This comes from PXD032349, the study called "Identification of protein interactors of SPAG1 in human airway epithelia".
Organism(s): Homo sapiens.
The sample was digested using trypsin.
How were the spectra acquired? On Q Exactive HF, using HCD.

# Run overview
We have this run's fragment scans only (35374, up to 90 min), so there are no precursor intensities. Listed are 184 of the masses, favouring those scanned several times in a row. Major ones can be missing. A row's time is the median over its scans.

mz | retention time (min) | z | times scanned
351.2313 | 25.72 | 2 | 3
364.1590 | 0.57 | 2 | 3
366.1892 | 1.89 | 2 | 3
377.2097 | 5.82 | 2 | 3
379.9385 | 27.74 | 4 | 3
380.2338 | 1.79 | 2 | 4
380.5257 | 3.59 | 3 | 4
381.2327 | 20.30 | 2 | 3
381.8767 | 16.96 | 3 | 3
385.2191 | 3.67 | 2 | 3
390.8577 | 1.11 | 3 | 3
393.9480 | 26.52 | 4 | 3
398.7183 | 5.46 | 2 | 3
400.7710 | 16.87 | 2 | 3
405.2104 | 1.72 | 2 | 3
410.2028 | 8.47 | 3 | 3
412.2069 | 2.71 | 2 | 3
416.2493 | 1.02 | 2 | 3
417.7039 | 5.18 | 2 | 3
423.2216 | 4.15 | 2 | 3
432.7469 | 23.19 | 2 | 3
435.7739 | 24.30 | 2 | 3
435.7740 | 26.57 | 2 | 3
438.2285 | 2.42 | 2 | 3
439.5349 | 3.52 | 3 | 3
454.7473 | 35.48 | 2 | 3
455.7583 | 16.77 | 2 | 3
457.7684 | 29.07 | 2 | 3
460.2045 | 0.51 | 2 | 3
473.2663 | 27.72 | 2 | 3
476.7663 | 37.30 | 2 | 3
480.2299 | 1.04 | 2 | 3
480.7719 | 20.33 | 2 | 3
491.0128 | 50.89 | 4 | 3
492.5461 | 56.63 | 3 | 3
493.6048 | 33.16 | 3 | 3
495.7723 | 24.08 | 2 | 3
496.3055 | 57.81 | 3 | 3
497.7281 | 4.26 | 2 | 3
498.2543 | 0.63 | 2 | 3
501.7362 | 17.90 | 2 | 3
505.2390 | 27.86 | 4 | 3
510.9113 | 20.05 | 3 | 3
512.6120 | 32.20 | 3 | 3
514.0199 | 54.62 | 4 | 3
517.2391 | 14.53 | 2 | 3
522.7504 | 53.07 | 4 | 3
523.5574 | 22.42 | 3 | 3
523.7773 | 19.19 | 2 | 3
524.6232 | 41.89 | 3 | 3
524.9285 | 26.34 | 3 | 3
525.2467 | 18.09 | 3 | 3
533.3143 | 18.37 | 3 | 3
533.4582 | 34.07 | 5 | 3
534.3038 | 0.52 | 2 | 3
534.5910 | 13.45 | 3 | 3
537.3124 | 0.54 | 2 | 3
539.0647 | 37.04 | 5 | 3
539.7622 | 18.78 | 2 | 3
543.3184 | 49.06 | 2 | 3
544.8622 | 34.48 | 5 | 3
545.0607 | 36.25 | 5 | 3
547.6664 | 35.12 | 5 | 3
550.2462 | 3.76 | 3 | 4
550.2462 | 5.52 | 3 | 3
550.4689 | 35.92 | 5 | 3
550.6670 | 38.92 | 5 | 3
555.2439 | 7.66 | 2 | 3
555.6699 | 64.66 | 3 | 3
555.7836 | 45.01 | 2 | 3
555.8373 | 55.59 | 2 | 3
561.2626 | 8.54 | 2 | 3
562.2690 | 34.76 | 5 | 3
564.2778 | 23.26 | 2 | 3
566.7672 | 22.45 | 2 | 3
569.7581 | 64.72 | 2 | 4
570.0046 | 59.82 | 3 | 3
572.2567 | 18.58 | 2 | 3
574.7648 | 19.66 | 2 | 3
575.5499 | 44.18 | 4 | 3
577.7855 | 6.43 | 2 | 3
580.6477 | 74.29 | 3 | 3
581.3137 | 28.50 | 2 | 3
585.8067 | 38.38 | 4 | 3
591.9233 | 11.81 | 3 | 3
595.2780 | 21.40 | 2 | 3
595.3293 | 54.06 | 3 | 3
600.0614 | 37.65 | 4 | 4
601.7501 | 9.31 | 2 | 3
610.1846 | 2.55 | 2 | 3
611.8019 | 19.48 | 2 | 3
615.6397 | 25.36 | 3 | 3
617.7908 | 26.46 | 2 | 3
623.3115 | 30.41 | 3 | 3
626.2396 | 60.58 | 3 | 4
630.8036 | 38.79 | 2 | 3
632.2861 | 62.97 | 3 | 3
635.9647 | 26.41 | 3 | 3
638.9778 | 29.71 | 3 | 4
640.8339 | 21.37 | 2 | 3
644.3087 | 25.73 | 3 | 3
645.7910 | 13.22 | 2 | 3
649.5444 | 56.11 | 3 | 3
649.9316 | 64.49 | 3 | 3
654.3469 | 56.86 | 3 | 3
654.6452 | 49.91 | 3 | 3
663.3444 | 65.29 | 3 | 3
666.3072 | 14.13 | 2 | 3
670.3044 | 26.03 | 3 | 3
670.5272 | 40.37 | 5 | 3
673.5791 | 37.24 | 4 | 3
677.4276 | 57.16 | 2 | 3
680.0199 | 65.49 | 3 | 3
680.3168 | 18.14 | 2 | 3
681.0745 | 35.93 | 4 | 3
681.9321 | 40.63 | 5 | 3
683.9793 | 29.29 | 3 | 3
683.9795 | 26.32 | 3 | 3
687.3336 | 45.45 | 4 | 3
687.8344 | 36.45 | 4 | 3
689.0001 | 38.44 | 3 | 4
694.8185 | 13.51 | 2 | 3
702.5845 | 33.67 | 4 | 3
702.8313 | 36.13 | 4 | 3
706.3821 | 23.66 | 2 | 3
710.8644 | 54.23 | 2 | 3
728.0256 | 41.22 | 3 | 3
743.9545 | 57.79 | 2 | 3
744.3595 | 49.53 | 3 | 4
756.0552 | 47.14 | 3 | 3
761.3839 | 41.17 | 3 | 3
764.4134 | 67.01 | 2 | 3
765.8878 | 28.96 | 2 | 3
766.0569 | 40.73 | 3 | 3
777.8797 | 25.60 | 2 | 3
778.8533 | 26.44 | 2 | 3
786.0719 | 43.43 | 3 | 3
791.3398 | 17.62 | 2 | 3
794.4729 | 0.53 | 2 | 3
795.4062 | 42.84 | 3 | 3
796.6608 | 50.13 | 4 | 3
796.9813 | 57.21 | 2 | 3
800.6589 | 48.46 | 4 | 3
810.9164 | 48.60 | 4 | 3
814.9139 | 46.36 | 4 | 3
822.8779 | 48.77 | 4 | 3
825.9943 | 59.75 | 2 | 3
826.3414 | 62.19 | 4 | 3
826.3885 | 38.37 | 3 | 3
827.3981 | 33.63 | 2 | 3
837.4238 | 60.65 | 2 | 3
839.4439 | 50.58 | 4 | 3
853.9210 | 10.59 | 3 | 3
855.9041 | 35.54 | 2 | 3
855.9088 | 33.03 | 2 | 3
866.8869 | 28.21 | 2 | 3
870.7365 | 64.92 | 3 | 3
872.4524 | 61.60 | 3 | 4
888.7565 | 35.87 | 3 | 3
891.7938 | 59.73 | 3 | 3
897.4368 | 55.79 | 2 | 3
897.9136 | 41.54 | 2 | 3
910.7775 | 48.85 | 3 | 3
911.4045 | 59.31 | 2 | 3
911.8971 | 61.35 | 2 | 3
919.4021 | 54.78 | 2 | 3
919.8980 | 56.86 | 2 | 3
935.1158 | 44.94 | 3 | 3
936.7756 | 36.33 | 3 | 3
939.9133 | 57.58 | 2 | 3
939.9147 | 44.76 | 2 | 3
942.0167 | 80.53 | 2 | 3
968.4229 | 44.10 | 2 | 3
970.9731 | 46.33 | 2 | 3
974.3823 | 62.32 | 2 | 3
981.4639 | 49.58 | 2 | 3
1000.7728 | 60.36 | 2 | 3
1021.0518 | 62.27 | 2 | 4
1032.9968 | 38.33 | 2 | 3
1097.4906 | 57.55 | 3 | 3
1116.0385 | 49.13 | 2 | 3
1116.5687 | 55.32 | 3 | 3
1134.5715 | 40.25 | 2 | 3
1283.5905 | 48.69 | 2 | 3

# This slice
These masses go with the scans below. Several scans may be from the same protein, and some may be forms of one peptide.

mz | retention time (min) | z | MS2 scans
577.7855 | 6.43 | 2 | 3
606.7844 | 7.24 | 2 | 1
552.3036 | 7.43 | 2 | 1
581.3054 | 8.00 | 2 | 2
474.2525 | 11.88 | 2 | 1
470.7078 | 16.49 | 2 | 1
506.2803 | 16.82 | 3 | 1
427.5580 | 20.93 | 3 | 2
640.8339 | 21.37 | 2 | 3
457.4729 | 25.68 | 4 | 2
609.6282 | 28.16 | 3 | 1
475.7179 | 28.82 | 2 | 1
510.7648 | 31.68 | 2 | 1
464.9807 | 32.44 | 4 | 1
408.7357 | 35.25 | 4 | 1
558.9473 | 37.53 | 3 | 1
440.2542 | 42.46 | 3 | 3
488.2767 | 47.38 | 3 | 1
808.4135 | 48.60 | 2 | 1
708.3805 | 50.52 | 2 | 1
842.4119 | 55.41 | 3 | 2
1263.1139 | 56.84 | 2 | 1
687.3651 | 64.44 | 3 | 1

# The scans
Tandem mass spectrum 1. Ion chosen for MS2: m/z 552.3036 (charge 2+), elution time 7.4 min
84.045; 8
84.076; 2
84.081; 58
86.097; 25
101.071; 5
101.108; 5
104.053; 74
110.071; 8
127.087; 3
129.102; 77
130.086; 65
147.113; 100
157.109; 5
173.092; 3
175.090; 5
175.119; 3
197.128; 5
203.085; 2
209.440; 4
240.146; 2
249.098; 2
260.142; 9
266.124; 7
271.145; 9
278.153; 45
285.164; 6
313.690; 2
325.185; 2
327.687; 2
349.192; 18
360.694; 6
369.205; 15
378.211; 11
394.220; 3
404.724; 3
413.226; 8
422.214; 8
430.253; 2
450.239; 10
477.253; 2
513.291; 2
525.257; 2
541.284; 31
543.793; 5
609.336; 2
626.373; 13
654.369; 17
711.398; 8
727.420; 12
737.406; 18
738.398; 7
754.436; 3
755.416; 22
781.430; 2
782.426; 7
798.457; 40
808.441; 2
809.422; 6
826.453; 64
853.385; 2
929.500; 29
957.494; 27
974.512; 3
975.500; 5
Assigned peaks: 147.113 (y1), 278.153 (y2), 349.192 (y3), 450.239 (y4), 285.164 (b2), 413.226 (b3), 541.284 (b4), 271.145 (b4^2+), 654.369 (b5), 327.687 (b5^2+), 755.416 (b6), 378.211 (b6^2+), 826.453 (b7), 957.494 (b8), 129.102 (y1-18), 130.086 (y1-17), 260.142 (y2-18), 737.406 (b6-18), 369.205 (b6-18^2+), 808.441 (b7-18), 809.422 (b7-17), 404.724 (b7-18^2+), 513.291 (a4), 626.373 (a5), 727.420 (a6), 798.457 (a7), 929.500 (a8), 543.793 (precursor-17^2+), 173.092 (int(TA)), 175.090 (int(AM-28)), 203.085 (int(AM)), 84.045 (immonium Q-17), 84.081 (immonium K-17), 86.097 (immonium L/I), 101.071 (immonium Q), 101.108 (immonium K), 104.053 (immonium M)
Call: RQQQLTAMK
Posterior probability: 0.99
Source protein: Myosin-9 (MYH9, P35579) (or a close relative)

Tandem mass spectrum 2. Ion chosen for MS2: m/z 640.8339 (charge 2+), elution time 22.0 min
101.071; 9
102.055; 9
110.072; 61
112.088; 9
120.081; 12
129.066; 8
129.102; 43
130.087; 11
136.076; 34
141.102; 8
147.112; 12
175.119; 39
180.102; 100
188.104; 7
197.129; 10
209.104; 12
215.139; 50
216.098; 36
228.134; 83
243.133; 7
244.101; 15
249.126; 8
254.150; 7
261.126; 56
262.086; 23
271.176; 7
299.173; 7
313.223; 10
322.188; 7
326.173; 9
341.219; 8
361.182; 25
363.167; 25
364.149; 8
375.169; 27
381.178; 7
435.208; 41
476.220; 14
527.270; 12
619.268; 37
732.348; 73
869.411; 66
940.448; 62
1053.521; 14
Assigned peaks: 175.119 (y1), 361.182 (y2), 619.268 (y4), 732.348 (y5), 869.411 (y6), 435.208 (y6^2+), 940.448 (y7), 527.270 (y8^2+), 129.066 (b2), 228.134 (b3), 341.219 (b4), 101.071 (a2), 313.223 (a4), 209.104 (int(AH)), 215.139 (int(LE-28)), 243.133 (int(LE)), 322.188 (int(LAH)), 102.055 (immonium E), 110.072 (immonium H), 112.088 (immonium R-17)
Call: AGVLAHLEEE(cam)R
Posterior probability: 0.70
Source protein: Myosin-9 (MYH9, P35579) (or a close relative), if the peptide is right

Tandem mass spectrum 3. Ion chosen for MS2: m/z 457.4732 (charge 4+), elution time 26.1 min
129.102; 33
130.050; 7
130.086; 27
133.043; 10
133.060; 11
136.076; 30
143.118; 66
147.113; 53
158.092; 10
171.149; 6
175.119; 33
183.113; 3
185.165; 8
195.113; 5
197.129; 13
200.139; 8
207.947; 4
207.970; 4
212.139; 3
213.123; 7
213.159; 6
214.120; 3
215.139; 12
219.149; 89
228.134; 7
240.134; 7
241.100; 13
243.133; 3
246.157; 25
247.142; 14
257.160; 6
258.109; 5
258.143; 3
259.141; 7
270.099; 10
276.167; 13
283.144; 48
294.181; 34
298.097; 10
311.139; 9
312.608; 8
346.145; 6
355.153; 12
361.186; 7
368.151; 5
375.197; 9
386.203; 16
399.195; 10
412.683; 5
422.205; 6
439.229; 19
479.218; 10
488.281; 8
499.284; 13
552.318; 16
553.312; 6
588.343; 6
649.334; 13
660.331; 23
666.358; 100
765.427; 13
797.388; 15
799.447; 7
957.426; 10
Assigned peaks: 175.119 (y1), 246.157 (y2), 375.197 (y3), 488.281 (y4), 660.331 (y5), 797.388 (y6), 399.195 (y6^2+), 957.426 (y7), 479.218 (y7^2+), 257.160 (b2), 386.203 (b3), 499.284 (b4), 158.092 (y1-17), 240.134 (b2-17), 133.043 (immonium C(cam))
Call: KQELEEIC(cam)HD(cam)LEAR
Posterior probability: 0.70
Source protein: Myosin-9 (MYH9, P35579), if the peptide is right

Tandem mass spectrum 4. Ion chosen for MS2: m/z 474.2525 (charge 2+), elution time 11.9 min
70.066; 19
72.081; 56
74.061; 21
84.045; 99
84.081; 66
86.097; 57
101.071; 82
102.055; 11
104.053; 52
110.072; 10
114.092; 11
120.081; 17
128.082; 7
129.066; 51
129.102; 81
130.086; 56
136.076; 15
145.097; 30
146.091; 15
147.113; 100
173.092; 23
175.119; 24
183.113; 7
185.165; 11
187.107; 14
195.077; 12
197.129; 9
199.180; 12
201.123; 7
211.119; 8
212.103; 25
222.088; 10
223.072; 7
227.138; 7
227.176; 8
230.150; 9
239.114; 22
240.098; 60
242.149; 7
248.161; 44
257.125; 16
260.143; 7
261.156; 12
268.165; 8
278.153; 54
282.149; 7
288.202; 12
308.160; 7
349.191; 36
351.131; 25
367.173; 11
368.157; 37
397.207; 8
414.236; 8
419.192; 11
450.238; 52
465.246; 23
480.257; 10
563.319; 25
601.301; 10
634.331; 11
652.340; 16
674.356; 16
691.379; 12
Relative to scan 1, this peptide measures about 156.10 Da lighter. Recurring here: that scan's y1, y2, y3 and y4. Moved by the same mass: scan 1's b3 to 257.125 (b2 here).
Assigned peaks: 147.113 (y1), 278.153 (y2), 349.191 (y3), 450.238 (y4), 563.319 (y5), 691.379 (y6), 257.125 (b2), 129.102 (y1-18), 130.086 (y1-17), 260.143 (y2-18), 674.356 (y6-17), 239.114 (b2-18), 240.098 (b2-17), 367.173 (b3-18), 368.157 (b3-17), 480.257 (b4-18), 652.340 (b6-18), 101.071 (a1), 465.246 (precursor-18^2+), 145.097 (int(TA-28)), 173.092 (int(TA)), 242.149 (int(QL)), 414.236 (int(QLTA)), 74.061 (immonium T), 84.045 (immonium Q-17), 84.081 (immonium K-17), 86.097 (immonium L/I), 104.053 (immonium M)
Call: QQQLTAMK
Posterior probability: 0.99
Source protein: Myosin-9 (MYH9, P35579) (or a close relative)

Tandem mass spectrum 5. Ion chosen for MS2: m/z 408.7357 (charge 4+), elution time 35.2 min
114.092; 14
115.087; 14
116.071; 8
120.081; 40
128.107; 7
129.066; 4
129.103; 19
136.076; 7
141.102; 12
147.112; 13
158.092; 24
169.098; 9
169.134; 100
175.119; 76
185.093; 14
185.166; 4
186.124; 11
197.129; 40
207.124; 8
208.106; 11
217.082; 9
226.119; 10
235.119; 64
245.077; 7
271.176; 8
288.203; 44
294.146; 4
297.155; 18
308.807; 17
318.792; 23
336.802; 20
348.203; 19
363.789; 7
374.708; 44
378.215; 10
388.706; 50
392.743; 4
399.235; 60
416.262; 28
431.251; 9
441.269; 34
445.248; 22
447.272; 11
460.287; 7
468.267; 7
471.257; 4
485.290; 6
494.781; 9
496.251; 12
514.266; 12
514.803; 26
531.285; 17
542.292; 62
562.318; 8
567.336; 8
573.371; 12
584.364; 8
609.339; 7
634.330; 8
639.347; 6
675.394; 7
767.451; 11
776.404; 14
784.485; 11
Assigned peaks: 175.119 (y1), 288.203 (y2), 416.262 (y3), 531.285 (y4), 129.066 (b1), 542.292 (b5), 639.347 (b6), 776.404 (b7), 388.706 (b7^2+), 445.248 (b8^2+), 494.781 (b9^2+), 271.176 (y2-17), 399.235 (y3-17), 514.266 (y4-17), 297.155 (b3-17), 158.092 (a2), 348.203 (int(PHL)), 441.269 (int(LVLD)), 447.272 (int(PHLV))
Call: (cam)-AGKLDPHLVLDQLR
Posterior probability: 0.70
Source protein: Myosin-9 (MYH9, P35579) (or a close relative), if the peptide is right

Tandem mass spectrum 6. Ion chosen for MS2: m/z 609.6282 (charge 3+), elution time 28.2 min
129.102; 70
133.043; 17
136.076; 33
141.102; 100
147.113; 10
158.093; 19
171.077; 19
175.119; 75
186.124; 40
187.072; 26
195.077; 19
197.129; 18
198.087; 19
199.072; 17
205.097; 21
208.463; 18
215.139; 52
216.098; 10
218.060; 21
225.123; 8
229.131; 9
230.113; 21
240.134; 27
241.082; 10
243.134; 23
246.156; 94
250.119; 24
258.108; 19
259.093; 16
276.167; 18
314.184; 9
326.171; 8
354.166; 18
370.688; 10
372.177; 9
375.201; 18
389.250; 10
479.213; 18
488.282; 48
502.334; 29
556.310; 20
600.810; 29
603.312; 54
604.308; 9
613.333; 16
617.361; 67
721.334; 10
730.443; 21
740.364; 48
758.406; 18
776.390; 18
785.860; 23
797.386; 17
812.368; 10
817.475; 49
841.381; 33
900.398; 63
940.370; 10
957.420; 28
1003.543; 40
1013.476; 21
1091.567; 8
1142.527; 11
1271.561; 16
Assigned peaks: 175.119 (y1), 246.156 (y2), 375.201 (y3), 488.282 (y4), 603.312 (y5), 740.364 (y6), 370.688 (y6^2+), 900.398 (y7), 1013.476 (y8), 1142.527 (y9), 1271.561 (y10), 785.860 (y12^2+), 556.310 (b4), 158.093 (y1-17), 229.131 (y2-17), 841.381 (y13-17^2+), 240.134 (b2-17), 354.166 (int(LEE-18)), 372.177 (int(LEE)), 133.043 (immonium C(cam))
Call: KQE(cam)LEEIC(cam)HDLEAR
Posterior probability: 0.40
Runners-up: (cam)-KQELEEIC(cam)HDLEAR 0.20; KQELE(cam)EIC(cam)HDLEAR 0.05
Same sequence; the site is what is uncertain.
Source protein: Myosin-9 (MYH9, P35579), if the peptide is right

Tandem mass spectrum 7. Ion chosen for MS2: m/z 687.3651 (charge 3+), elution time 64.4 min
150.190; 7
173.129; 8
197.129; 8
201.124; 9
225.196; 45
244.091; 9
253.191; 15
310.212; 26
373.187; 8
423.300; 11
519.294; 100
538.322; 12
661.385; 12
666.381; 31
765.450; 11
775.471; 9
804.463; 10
Assigned peaks: 519.294 (y5), 804.463 (y8), 253.191 (b2), 310.212 (b3), 423.300 (b4), 538.322 (b5), 666.381 (b6), 765.450 (b7), 225.196 (a2), 244.091 (int(DQ)), 373.187 (int(PGAF))
Call: (+26)-IIGLDQVAGM(ox)SETALPGAFK
Posterior probability: 0.40
Source protein: Myosin-9 (MYH9, P35579), if the peptide is right

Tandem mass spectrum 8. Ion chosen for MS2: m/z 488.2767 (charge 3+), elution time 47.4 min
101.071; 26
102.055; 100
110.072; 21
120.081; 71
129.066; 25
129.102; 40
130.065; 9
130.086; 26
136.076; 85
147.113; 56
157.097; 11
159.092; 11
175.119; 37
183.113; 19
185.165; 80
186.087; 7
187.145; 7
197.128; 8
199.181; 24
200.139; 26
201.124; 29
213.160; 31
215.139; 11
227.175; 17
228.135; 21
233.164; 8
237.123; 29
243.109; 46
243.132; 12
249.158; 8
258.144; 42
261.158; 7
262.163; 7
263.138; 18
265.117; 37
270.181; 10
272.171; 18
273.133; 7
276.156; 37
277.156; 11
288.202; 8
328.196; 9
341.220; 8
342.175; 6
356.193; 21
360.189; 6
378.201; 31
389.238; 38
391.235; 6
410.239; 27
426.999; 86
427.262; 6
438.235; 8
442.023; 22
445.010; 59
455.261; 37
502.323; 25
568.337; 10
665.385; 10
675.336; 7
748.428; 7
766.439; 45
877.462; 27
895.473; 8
Assigned peaks: 147.113 (y1), 276.156 (y2), 389.238 (y3), 502.323 (y4), 665.385 (y5), 766.439 (y6), 895.473 (y7), 213.160 (b2), 270.181 (b3), 341.220 (b4), 455.261 (b5), 568.337 (b6), 129.102 (y1-18), 130.086 (y1-17), 258.144 (y2-18), 748.428 (y6-18), 877.462 (y7-18), 438.235 (b5-17), 185.165 (a2), 228.135 (int(VGA)), 243.109 (int(GAN)), 342.175 (int(VGAN)), 356.193 (int(GANI)), 360.189 (int(TYL-18)), 378.201 (int(TYL)), 102.055 (immonium E), 136.076 (immonium Y)
Call: IVGANIETYLLEK
Posterior probability: 0.99
Source protein: Myosin-9 (MYH9, P35579) (or a close relative)

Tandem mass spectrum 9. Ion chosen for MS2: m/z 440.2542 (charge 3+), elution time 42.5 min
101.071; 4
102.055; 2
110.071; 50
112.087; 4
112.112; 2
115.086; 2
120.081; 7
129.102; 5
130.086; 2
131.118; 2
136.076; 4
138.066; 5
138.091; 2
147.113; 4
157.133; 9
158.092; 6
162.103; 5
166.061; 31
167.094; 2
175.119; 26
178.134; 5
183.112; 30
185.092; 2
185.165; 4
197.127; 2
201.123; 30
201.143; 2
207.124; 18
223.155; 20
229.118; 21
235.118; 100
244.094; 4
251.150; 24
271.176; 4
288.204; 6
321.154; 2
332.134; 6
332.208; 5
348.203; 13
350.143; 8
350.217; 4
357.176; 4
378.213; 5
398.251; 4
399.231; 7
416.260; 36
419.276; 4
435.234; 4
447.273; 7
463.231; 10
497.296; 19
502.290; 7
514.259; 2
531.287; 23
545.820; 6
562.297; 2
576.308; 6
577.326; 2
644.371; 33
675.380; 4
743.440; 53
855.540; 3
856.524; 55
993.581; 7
Assigned peaks: 175.119 (y1), 288.204 (y2), 416.260 (y3), 531.287 (y4), 644.371 (y5), 743.440 (y6), 856.524 (y7), 993.581 (y8), 497.296 (y8^2+), 545.820 (y9^2+), 229.118 (b2), 463.231 (b4), 576.308 (b5), 675.380 (b6), 158.092 (y1-17), 271.176 (y2-17), 398.251 (y3-18), 399.231 (y3-17), 514.259 (y4-17), 201.123 (a2), 435.234 (a4), 207.124 (int(PH-28)), 223.155 (int(HL-28)), 235.118 (int(PH)), 244.094 (int(DQ)), 251.150 (int(HL)), 348.203 (int(PHL)), 350.143 (int(DPH)), 350.217 (int(HLV)), 357.176 (int(LDQ)), 447.273 (int(PHLV)), 101.071 (immonium Q), 110.071 (immonium H), 112.087 (immonium R-17)
Call: LDPHLVLDQLR
Posterior probability: 0.99
Source protein: Myosin-9 (MYH9, P35579) (or a close relative)

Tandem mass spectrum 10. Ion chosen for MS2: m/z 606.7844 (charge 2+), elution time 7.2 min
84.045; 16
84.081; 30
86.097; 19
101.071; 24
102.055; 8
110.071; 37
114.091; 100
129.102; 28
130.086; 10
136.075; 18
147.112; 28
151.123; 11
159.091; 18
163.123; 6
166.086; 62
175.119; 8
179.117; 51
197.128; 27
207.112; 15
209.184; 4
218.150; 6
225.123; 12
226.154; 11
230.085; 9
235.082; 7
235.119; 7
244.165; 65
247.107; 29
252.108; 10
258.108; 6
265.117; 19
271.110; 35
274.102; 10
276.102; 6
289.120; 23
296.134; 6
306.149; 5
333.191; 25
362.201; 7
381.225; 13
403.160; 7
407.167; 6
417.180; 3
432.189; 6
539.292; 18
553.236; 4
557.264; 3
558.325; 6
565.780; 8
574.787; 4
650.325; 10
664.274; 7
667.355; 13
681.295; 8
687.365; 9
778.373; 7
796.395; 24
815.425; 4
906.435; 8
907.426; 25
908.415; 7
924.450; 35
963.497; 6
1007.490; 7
Assigned peaks: 147.112 (y1), 244.165 (y2), 381.225 (y3), 539.292 (y5), 667.355 (y6), 796.395 (y7), 924.450 (y8), 289.120 (b2), 417.180 (b3), 129.102 (y1-18), 130.086 (y1-17), 226.154 (y2-18), 650.325 (y6-17), 778.373 (y7-18), 906.435 (y8-18), 907.426 (y8-17), 1007.490 (y9-64), 225.123 (b2-64), 271.110 (b2-18), 114.091 (a1), 574.787 (precursor-64^2+), 235.119 (int(HP)), 258.108 (int(QE)), 276.102 (int(M(ox)Q)), 296.134 (int(GTH)), 84.045 (immonium E-18), 84.081 (immonium K-17), 101.071 (immonium Q), 102.055 (immonium E), 110.071 (immonium H)
Call: (ac)-VM(ox)QEQGTHPK
Posterior probability: 0.85
Source protein: Myosin-9 (MYH9, P35579)

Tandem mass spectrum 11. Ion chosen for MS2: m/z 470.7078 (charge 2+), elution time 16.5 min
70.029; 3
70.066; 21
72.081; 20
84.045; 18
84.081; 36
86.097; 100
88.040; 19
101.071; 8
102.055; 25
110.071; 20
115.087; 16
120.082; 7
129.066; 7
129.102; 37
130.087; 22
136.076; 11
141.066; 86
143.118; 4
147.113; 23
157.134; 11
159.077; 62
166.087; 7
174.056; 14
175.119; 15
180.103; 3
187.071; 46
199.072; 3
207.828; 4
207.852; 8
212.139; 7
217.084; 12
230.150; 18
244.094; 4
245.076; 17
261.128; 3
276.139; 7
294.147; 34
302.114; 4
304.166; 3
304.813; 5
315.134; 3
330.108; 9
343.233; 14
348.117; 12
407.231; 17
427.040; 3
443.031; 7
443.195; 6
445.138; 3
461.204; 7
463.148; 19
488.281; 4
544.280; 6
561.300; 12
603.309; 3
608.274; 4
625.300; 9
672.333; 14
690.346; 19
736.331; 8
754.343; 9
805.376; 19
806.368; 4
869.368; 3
Assigned peaks: 147.113 (y1), 294.147 (y2), 407.231 (y3), 625.300 (y4), 754.343 (y5), 869.368 (y6), 187.071 (b2), 129.102 (y1-18), 130.087 (y1-17), 230.150 (y2-64), 276.139 (y2-18), 343.233 (y3-64), 561.300 (y4-64), 608.274 (y4-17), 690.346 (y5-64), 736.331 (y5-18), 805.376 (y6-64), 159.077 (a2), 443.195 (int(EW(diox)L-18)), 445.138 (int(DEW(diox)-18)), 461.204 (int(EW(diox)L)), 463.148 (int(DEW(diox))), 84.045 (immonium E-18), 84.081 (immonium K-17), 86.097 (immonium L/I), 88.040 (immonium D), 102.055 (immonium E)
Call: ADEW(diox)LM(ox)K
Posterior probability: 0.90
Source protein: Myosin-9 (MYH9, P35579) (or a close relative)

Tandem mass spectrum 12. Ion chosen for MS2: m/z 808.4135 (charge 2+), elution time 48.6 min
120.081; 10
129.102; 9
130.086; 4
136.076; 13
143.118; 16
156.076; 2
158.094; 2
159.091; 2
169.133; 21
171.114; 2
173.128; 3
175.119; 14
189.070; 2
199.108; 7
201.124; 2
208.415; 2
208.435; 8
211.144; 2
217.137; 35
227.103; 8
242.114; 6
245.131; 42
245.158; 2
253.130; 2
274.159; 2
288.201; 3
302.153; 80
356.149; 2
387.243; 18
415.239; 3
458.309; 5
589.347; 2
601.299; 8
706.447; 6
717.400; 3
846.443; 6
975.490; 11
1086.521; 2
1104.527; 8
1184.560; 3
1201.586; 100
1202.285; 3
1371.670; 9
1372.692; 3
Assigned peaks: 175.119 (y1), 288.201 (y2), 458.309 (y4), 589.347 (y5), 717.400 (y6), 846.443 (y7), 975.490 (y8), 1104.527 (y9), 1201.586 (y10), 601.299 (y10^2+), 1371.670 (y12), 245.131 (b2), 302.153 (b3), 415.239 (b4), 158.094 (y1-17), 1086.521 (y9-18), 1184.560 (y10-17), 217.137 (a2), 274.159 (a3), 387.243 (a4), 143.118 (int(GI-28)), 171.114 (int(GI)), 189.070 (int(MG)), 199.108 (int(PE-28)), 211.144 (int(IP)), 227.103 (int(PE))
Call: IMGIPEEEQMGLLR
Posterior probability: 0.99
Source protein: Myosin-9 (MYH9, P35579)

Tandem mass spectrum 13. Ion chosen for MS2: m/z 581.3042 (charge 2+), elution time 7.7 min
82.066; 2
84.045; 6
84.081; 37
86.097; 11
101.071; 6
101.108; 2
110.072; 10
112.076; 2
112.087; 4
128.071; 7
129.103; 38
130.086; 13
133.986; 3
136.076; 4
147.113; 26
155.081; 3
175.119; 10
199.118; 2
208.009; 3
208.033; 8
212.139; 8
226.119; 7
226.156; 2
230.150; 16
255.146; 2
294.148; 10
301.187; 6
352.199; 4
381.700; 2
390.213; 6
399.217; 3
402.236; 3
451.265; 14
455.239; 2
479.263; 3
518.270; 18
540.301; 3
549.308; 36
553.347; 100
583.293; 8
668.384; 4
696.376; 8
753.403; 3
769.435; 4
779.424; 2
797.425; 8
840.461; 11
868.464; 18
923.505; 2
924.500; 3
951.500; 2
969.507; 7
Assigned peaks: 147.113 (y1), 294.148 (y2), 199.118 (b1), 455.239 (b3), 583.293 (b4), 696.376 (b5), 797.425 (b6), 399.217 (b6^2+), 868.464 (b7), 129.103 (y1-18), 130.086 (y1-17), 230.150 (y2-64), 301.187 (y3-64), 402.236 (y4-64), 779.424 (b6-18), 390.213 (b6-18^2+), 951.500 (b8-64), 668.384 (a5), 769.435 (a6), 840.461 (a7), 549.308 (precursor-64^2+), 84.045 (immonium Q-17), 84.081 (immonium K-17), 86.097 (immonium L/I), 101.071 (immonium Q), 101.108 (immonium K), 112.087 (immonium R-17)
Call: (ac)-RQQQLTAM(ox)K
Posterior probability: 0.80
Source protein: Myosin-9 (MYH9, P35579) (or a close relative), if the peptide is right

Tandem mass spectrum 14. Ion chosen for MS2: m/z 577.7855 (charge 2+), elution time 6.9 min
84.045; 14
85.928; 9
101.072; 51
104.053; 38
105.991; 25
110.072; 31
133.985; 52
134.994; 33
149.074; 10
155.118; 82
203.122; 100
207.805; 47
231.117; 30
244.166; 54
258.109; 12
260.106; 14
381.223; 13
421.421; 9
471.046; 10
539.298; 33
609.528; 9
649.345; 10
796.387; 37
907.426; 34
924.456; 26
Relative to scan 10, the neutral mass is about 58.00 Da lighter. Recurring here: that scan's y2, y3, y5, y7 and y8. Shifted by that mass: that scan's b2 to 231.117.
Assigned peaks: 244.166 (y2), 381.223 (y3), 539.298 (y5), 796.387 (y7), 924.456 (y8), 231.117 (b2), 649.345 (y6-18), 907.426 (y8-17), 203.122 (a2), 258.109 (int(QE)), 260.106 (int(MQ)), 84.045 (immonium E-18), 101.072 (immonium Q), 104.053 (immonium M), 110.072 (immonium H)
Call: VMQEQGTHPK
Posterior probability: 0.99
Source protein: Myosin-9 (MYH9, P35579)

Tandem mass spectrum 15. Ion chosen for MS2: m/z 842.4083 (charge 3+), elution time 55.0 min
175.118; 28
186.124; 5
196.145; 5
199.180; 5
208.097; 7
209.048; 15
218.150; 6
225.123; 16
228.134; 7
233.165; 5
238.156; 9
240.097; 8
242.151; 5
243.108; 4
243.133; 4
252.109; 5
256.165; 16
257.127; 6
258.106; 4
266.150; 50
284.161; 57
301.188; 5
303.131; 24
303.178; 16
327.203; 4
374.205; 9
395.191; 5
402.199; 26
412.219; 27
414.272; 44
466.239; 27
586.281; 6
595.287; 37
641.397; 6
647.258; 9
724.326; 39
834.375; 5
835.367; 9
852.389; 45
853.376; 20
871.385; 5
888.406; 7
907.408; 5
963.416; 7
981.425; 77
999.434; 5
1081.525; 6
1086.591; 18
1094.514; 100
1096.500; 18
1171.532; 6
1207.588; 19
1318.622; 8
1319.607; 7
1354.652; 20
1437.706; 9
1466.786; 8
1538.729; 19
Assigned peaks: 175.118 (y1), 303.178 (y2), 466.239 (y3), 595.287 (y4), 724.326 (y5), 852.389 (y6), 981.425 (y7), 1094.514 (y8), 1207.588 (y9), 1354.652 (y10), 284.161 (b2), 412.219 (b3), 586.281 (b9^2+), 1318.622 (b10), 834.375 (y6-18), 835.367 (y6-17), 963.416 (y7-18), 1437.706 (y11-64), 266.150 (b2-18), 395.191 (b3-17), 256.165 (a2), 225.123 (int(LE-18)), 242.151 (int(QL)), 243.133 (int(LE)), 252.109 (int(NH))
Call: (ac)-LQQLFNHTM(ox)FILEQEEYQR
Posterior probability: 0.70
Source protein: Myosin-9 (MYH9, P35579) (or a close relative), if the peptide is right

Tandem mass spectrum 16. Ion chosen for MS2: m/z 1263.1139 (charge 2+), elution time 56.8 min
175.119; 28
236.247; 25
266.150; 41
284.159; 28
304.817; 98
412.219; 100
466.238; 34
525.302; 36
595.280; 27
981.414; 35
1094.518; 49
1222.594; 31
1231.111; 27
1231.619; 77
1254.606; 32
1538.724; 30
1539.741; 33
Assigned peaks: 175.119 (y1), 466.238 (y3), 595.280 (y4), 981.414 (y7), 1094.518 (y8), 284.159 (b2), 412.219 (b3), 525.302 (b4), 266.150 (b2-18), 1231.111 (precursor-64^2+), 1254.606 (precursor-17^2+), 1231.619 (precursor-64^2+ 13C)
Call: (ac)-LQQLFNHTM(ox)FILEQEEYQR
Posterior probability: 0.40
Source protein: Myosin-9 (MYH9, P35579) (or a close relative), if the peptide is right

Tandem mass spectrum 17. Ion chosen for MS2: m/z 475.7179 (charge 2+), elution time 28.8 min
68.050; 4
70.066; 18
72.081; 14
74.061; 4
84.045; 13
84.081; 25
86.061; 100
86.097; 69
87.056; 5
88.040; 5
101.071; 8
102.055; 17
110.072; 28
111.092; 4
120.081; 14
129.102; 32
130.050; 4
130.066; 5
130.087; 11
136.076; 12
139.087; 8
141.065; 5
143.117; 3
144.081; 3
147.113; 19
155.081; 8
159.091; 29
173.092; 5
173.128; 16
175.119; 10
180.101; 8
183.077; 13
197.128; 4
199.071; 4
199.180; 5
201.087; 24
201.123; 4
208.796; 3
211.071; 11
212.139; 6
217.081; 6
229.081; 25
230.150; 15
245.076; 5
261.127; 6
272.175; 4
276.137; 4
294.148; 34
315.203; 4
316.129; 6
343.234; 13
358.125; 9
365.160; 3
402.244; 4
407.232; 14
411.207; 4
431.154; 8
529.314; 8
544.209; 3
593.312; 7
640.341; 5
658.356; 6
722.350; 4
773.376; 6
Compared with scan 11, this peptide measures about 10.02 Da heavier. Shared peaks include scan 11's y1, y2 and y3.
Assigned peaks: 147.113 (y1), 294.148 (y2), 407.232 (y3), 593.312 (y4), 722.350 (y5), 229.081 (b2), 358.125 (b3), 544.209 (b4), 129.102 (y1-18), 130.087 (y1-17), 230.150 (y2-64), 276.137 (y2-18), 343.234 (y3-64), 529.314 (y4-64), 658.356 (y5-64), 211.071 (b2-18), 86.061 (a1), 201.087 (a2), 217.081 (int(DE-28)), 245.076 (int(DE)), 261.127 (int(LM(ox))), 316.129 (int(EW)), 431.154 (int(DEW)), 84.045 (immonium E-18), 84.081 (immonium K-17), 86.097 (immonium L/I), 88.040 (immonium D), 102.055 (immonium E), 159.091 (immonium W)
Call: (ac)-ADEWLM(ox)K
Posterior probability: 0.85
Source protein: Myosin-9 (MYH9, P35579) (or a close relative)

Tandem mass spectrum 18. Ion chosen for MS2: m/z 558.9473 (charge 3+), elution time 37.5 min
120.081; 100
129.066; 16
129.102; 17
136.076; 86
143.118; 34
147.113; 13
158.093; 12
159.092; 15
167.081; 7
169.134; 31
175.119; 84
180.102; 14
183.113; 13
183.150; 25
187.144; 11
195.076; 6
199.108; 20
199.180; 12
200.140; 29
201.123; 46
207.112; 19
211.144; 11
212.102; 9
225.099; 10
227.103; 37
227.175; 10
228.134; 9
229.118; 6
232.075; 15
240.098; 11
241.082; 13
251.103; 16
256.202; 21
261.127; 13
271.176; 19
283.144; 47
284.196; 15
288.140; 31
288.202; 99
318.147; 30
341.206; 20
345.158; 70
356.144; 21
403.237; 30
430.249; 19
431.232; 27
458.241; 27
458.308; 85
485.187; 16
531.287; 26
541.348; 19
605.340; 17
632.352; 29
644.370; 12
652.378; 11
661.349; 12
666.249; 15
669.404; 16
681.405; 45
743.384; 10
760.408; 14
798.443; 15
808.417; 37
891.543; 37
Relative to scan 12, this peptide measures about 59.01 Da heavier. Recurring here: that scan's y1, y2 and y4.
Assigned peaks: 175.119 (y1), 288.202 (y2), 458.308 (y4), 605.340 (y5), 288.140 (b2), 345.158 (b3), 458.241 (b4), 158.093 (y1-17), 271.176 (y2-17), 541.348 (y5-64), 669.404 (y6-64), 798.443 (y7-64), 129.102 (a1), 430.249 (a4), 284.196 (int(GLL)), 318.147 (int(M(ox)GL)), 356.144 (int(PEE)), 431.232 (int(M(ox)GLL)), 485.187 (int(PEEE))
Call: (carb)-IMGIPEEEQM(ox)GLLR
Posterior probability: 0.90
Source protein: Myosin-9 (MYH9, P35579)

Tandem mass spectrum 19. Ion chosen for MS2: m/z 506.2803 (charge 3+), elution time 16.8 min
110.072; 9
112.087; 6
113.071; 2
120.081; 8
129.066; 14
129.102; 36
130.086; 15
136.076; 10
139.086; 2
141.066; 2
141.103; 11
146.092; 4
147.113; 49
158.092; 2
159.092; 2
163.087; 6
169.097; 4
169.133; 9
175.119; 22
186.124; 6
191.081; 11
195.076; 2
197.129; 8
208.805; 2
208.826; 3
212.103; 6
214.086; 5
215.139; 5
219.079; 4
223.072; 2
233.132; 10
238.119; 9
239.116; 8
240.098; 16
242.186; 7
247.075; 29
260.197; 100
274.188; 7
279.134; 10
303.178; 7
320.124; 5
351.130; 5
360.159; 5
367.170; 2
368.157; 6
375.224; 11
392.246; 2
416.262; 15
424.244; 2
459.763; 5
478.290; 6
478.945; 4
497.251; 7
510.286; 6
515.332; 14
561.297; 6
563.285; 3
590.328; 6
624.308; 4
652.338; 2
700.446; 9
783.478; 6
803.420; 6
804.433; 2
Assigned peaks: 175.119 (y1), 303.178 (y2), 416.262 (y3), 515.332 (y4), 700.446 (y5), 424.244 (y6^2+), 459.763 (y7^2+), 510.286 (y8^2+), 158.092 (y1-17), 783.478 (y6-64), 392.246 (y6-64^2+), 478.290 (y8-64^2+), 239.116 (b2-18), 240.098 (b2-17), 367.170 (b3-18), 368.157 (b3-17), 652.338 (b6-18), 112.087 (immonium R-17)
Call: QQQLTAM(ox)K(cam)VIQR
Posterior probability: 0.45
Runners-up: QQQLTAM(ox)K(cam)VLQR 0.45
These differ only by I and L, which have the same mass.
Source protein: Myosin-9 (MYH9, P35579) (or a close relative)

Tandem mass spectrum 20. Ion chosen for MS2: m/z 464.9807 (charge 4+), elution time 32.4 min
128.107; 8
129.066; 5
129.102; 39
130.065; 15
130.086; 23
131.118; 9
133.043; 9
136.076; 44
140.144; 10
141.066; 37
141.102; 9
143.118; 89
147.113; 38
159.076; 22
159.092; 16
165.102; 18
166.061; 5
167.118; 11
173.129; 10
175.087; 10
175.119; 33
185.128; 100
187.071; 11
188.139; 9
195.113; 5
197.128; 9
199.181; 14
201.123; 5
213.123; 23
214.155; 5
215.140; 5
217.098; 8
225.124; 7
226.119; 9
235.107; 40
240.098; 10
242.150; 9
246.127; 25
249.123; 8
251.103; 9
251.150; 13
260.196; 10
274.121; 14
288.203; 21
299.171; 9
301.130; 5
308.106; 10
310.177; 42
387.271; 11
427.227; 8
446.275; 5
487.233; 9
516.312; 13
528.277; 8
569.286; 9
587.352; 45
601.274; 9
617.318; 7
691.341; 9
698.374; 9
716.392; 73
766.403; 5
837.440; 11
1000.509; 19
Assigned peaks: 147.113 (y1), 310.177 (y2), 766.403 (y6), 837.440 (y7), 1000.509 (y8), 569.286 (y9^2+), 187.071 (b2), 129.102 (y1-18), 130.086 (y1-17), 617.318 (y10-17^2+), 159.076 (a2), 133.043 (immonium C(cam)), 136.076 (immonium Y)
Call: ADFC(cam)IIHYAGK(cam)VDYK
Posterior probability: 0.40
Runners-up: ADFC(cam)IIHYAGKVD(cam)YK 0.30
Same sequence; the site is what is uncertain.
Source protein: Myosin-9 (MYH9, P35579) (or a close relative), if the peptide is right

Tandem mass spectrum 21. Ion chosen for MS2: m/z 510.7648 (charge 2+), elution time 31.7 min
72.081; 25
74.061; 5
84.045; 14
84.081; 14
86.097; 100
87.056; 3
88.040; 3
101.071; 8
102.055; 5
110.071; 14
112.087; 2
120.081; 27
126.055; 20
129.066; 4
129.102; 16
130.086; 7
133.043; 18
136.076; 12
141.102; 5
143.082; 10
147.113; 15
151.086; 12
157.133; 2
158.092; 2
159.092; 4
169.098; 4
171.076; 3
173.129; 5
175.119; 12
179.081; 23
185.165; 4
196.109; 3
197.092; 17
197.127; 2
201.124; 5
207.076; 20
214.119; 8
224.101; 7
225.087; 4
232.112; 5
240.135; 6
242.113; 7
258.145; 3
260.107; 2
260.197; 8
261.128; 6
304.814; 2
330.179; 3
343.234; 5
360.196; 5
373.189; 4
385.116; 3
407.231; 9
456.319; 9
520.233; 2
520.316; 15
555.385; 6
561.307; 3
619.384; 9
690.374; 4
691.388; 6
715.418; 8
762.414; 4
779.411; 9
Assigned peaks: 147.113 (y1), 260.197 (y2), 407.231 (y3), 520.316 (y4), 619.384 (y5), 779.411 (y6), 171.076 (b1), 242.113 (b2), 129.102 (y1-18), 130.086 (y1-17), 343.234 (y3-64), 456.319 (y4-64), 555.385 (y5-64), 715.418 (y6-64), 224.101 (b2-18), 225.087 (b2-17), 385.116 (b3-17), 143.082 (a1), 214.119 (a2), 360.196 (int(VLM(ox))), 373.189 (int(C(cam)VL)), 72.081 (immonium V), 84.045 (immonium Q-17), 84.081 (immonium K-17), 86.097 (immonium L/I), 101.071 (immonium Q), 133.043 (immonium C(cam))
Call: (ac)-QAC(cam)VLM(ox)IK
Posterior probability: 0.80
Source protein: Myosin-9 (MYH9, P35579), if the peptide is right

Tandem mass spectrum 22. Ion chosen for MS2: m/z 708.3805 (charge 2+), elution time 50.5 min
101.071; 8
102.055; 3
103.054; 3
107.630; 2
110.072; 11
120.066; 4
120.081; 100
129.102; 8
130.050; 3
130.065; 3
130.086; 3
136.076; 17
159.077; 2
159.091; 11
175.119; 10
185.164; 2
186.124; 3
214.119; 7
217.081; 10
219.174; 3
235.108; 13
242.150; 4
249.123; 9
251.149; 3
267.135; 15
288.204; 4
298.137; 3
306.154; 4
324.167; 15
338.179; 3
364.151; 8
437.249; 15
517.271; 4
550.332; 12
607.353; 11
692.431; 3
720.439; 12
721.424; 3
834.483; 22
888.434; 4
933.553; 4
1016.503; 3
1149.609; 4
Assigned peaks: 120.066 (y1), 267.135 (y2), 324.167 (b3), 437.249 (b4), 550.332 (b5), 607.353 (b6), 720.439 (b7), 834.483 (b8), 933.553 (b9), 1149.609 (b11), 102.055 (y1-18), 249.123 (y2-18), 364.151 (y3-18), 306.154 (b3-18), 186.124 (int(NV-28)), 214.119 (int(NV)), 217.081 (int(TD)), 251.149 (int(HL)), 338.179 (int(SHL)), 110.072 (immonium H), 120.081 (immonium F)
Call: VSHLLGINVTDFT
Posterior probability: 0.99
Source protein: Myosin-9 (MYH9, P35579)

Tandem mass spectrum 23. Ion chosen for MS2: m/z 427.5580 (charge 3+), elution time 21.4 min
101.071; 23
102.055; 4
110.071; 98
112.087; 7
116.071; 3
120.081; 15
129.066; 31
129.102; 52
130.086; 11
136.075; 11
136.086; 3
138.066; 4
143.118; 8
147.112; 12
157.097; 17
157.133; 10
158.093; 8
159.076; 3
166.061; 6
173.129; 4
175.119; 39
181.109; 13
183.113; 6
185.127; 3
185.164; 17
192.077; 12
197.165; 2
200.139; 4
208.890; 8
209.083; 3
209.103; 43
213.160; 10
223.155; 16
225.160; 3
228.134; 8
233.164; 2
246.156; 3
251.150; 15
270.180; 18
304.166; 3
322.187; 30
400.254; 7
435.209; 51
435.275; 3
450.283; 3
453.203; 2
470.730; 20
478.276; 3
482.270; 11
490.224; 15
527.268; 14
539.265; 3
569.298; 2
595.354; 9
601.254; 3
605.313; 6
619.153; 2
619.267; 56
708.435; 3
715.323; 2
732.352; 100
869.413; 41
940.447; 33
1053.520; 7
Assigned peaks: 175.119 (y1), 490.224 (y3), 619.267 (y4), 732.352 (y5), 869.413 (y6), 435.209 (y6^2+), 940.447 (y7), 470.730 (y7^2+), 1053.520 (y8), 527.268 (y8^2+), 605.313 (y10^2+), 129.066 (b2), 228.134 (b3), 158.093 (y1-17), 601.254 (y4-18), 715.323 (y5-17), 101.071 (a2), 200.139 (a3), 129.102 (int(GV-28)), 157.097 (int(GV)), 157.133 (int(LA-28)), 181.109 (int(AH-28)), 185.127 (int(LA)), 185.164 (int(VL-28)), 209.103 (int(AH)), 213.160 (int(VL)), 223.155 (int(HL-28)), 251.150 (int(HL)), 270.180 (int(GVL)), 322.187 (int(LAH)), 102.055 (immonium E), 110.071 (immonium H), 112.087 (immonium R-17)
Call: AGVLAHLEE(cam)ER
Posterior probability: 0.60
Runners-up: AGVLAHLEEE(cam)R 0.10
Same sequence; the site is what is uncertain.
Source protein: Myosin-9 (MYH9, P35579) (or a close relative), if the peptide is right

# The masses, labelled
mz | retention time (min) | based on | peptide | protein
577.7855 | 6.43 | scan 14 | VMQEQGTHPK | MYH9
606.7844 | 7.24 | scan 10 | (ac)-VM(ox)QEQGTHPK | MYH9
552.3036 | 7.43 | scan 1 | RQQQLTAMK | MYH9 (or a close relative)
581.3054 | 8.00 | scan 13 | (ac)-RQQQLTAM(ox)K (uncertain) | MYH9 (or a close relative), if the peptide is right
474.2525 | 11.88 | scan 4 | QQQLTAMK | MYH9 (or a close relative)
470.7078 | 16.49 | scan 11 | ADEW(diox)LM(ox)K | MYH9 (or a close relative)
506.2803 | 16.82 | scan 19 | QQQLTAM(ox)K(cam)VIQR (I or L uncertain) | MYH9 (or a close relative)
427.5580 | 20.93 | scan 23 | AGVLAHLEE(cam)ER (uncertain) | MYH9 (or a close relative), if the peptide is right
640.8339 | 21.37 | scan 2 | AGVLAHLEEE(cam)R (uncertain) | MYH9 (or a close relative), if the peptide is right
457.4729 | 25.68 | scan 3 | KQELEEIC(cam)HD(cam)LEAR (uncertain) | MYH9, if the peptide is right
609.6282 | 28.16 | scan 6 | KQE(cam)LEEIC(cam)HDLEAR (only a guess) | MYH9, if the peptide is right
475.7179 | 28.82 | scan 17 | (ac)-ADEWLM(ox)K | MYH9 (or a close relative)
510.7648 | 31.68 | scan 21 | (ac)-QAC(cam)VLM(ox)IK (uncertain) | MYH9, if the peptide is right
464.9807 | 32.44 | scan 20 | ADFC(cam)IIHYAGK(cam)VDYK (only a guess) | MYH9 (or a close relative), if the peptide is right
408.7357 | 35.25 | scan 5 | (cam)-AGKLDPHLVLDQLR (uncertain) | MYH9 (or a close relative), if the peptide is right
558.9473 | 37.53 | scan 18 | (carb)-IMGIPEEEQM(ox)GLLR | MYH9
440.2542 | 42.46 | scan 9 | LDPHLVLDQLR | MYH9 (or a close relative)
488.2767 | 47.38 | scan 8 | IVGANIETYLLEK | MYH9 (or a close relative)
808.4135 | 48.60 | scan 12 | IMGIPEEEQMGLLR | MYH9
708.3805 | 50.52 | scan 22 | VSHLLGINVTDFT | MYH9
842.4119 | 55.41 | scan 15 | (ac)-LQQLFNHTM(ox)FILEQEEYQR (uncertain) | MYH9 (or a close relative), if the peptide is right
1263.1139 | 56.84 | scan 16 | (ac)-LQQLFNHTM(ox)FILEQEEYQR (only a guess) | MYH9 (or a close relative), if the peptide is right
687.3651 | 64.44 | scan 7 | (+26)-IIGLDQVAGM(ox)SETALPGAFK (only a guess) | MYH9, if the peptide is right

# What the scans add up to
- Scans 1, 4, 8, 9, 10, 11, 12, 14, 17, 18, 19 and 22: 9 peptides of Myosin-9 (MYH9, P35579). These scans cover residues 249-261, 328-341, 374-386, 546-555, 581-587, 683-693 and 802-814 of its 1960 residues. 6 of the peptides could also come from a close relative. Scans 2, 3, 5, 6, 7, 13, 15, 16, 20, 21 and 23 may belong here too.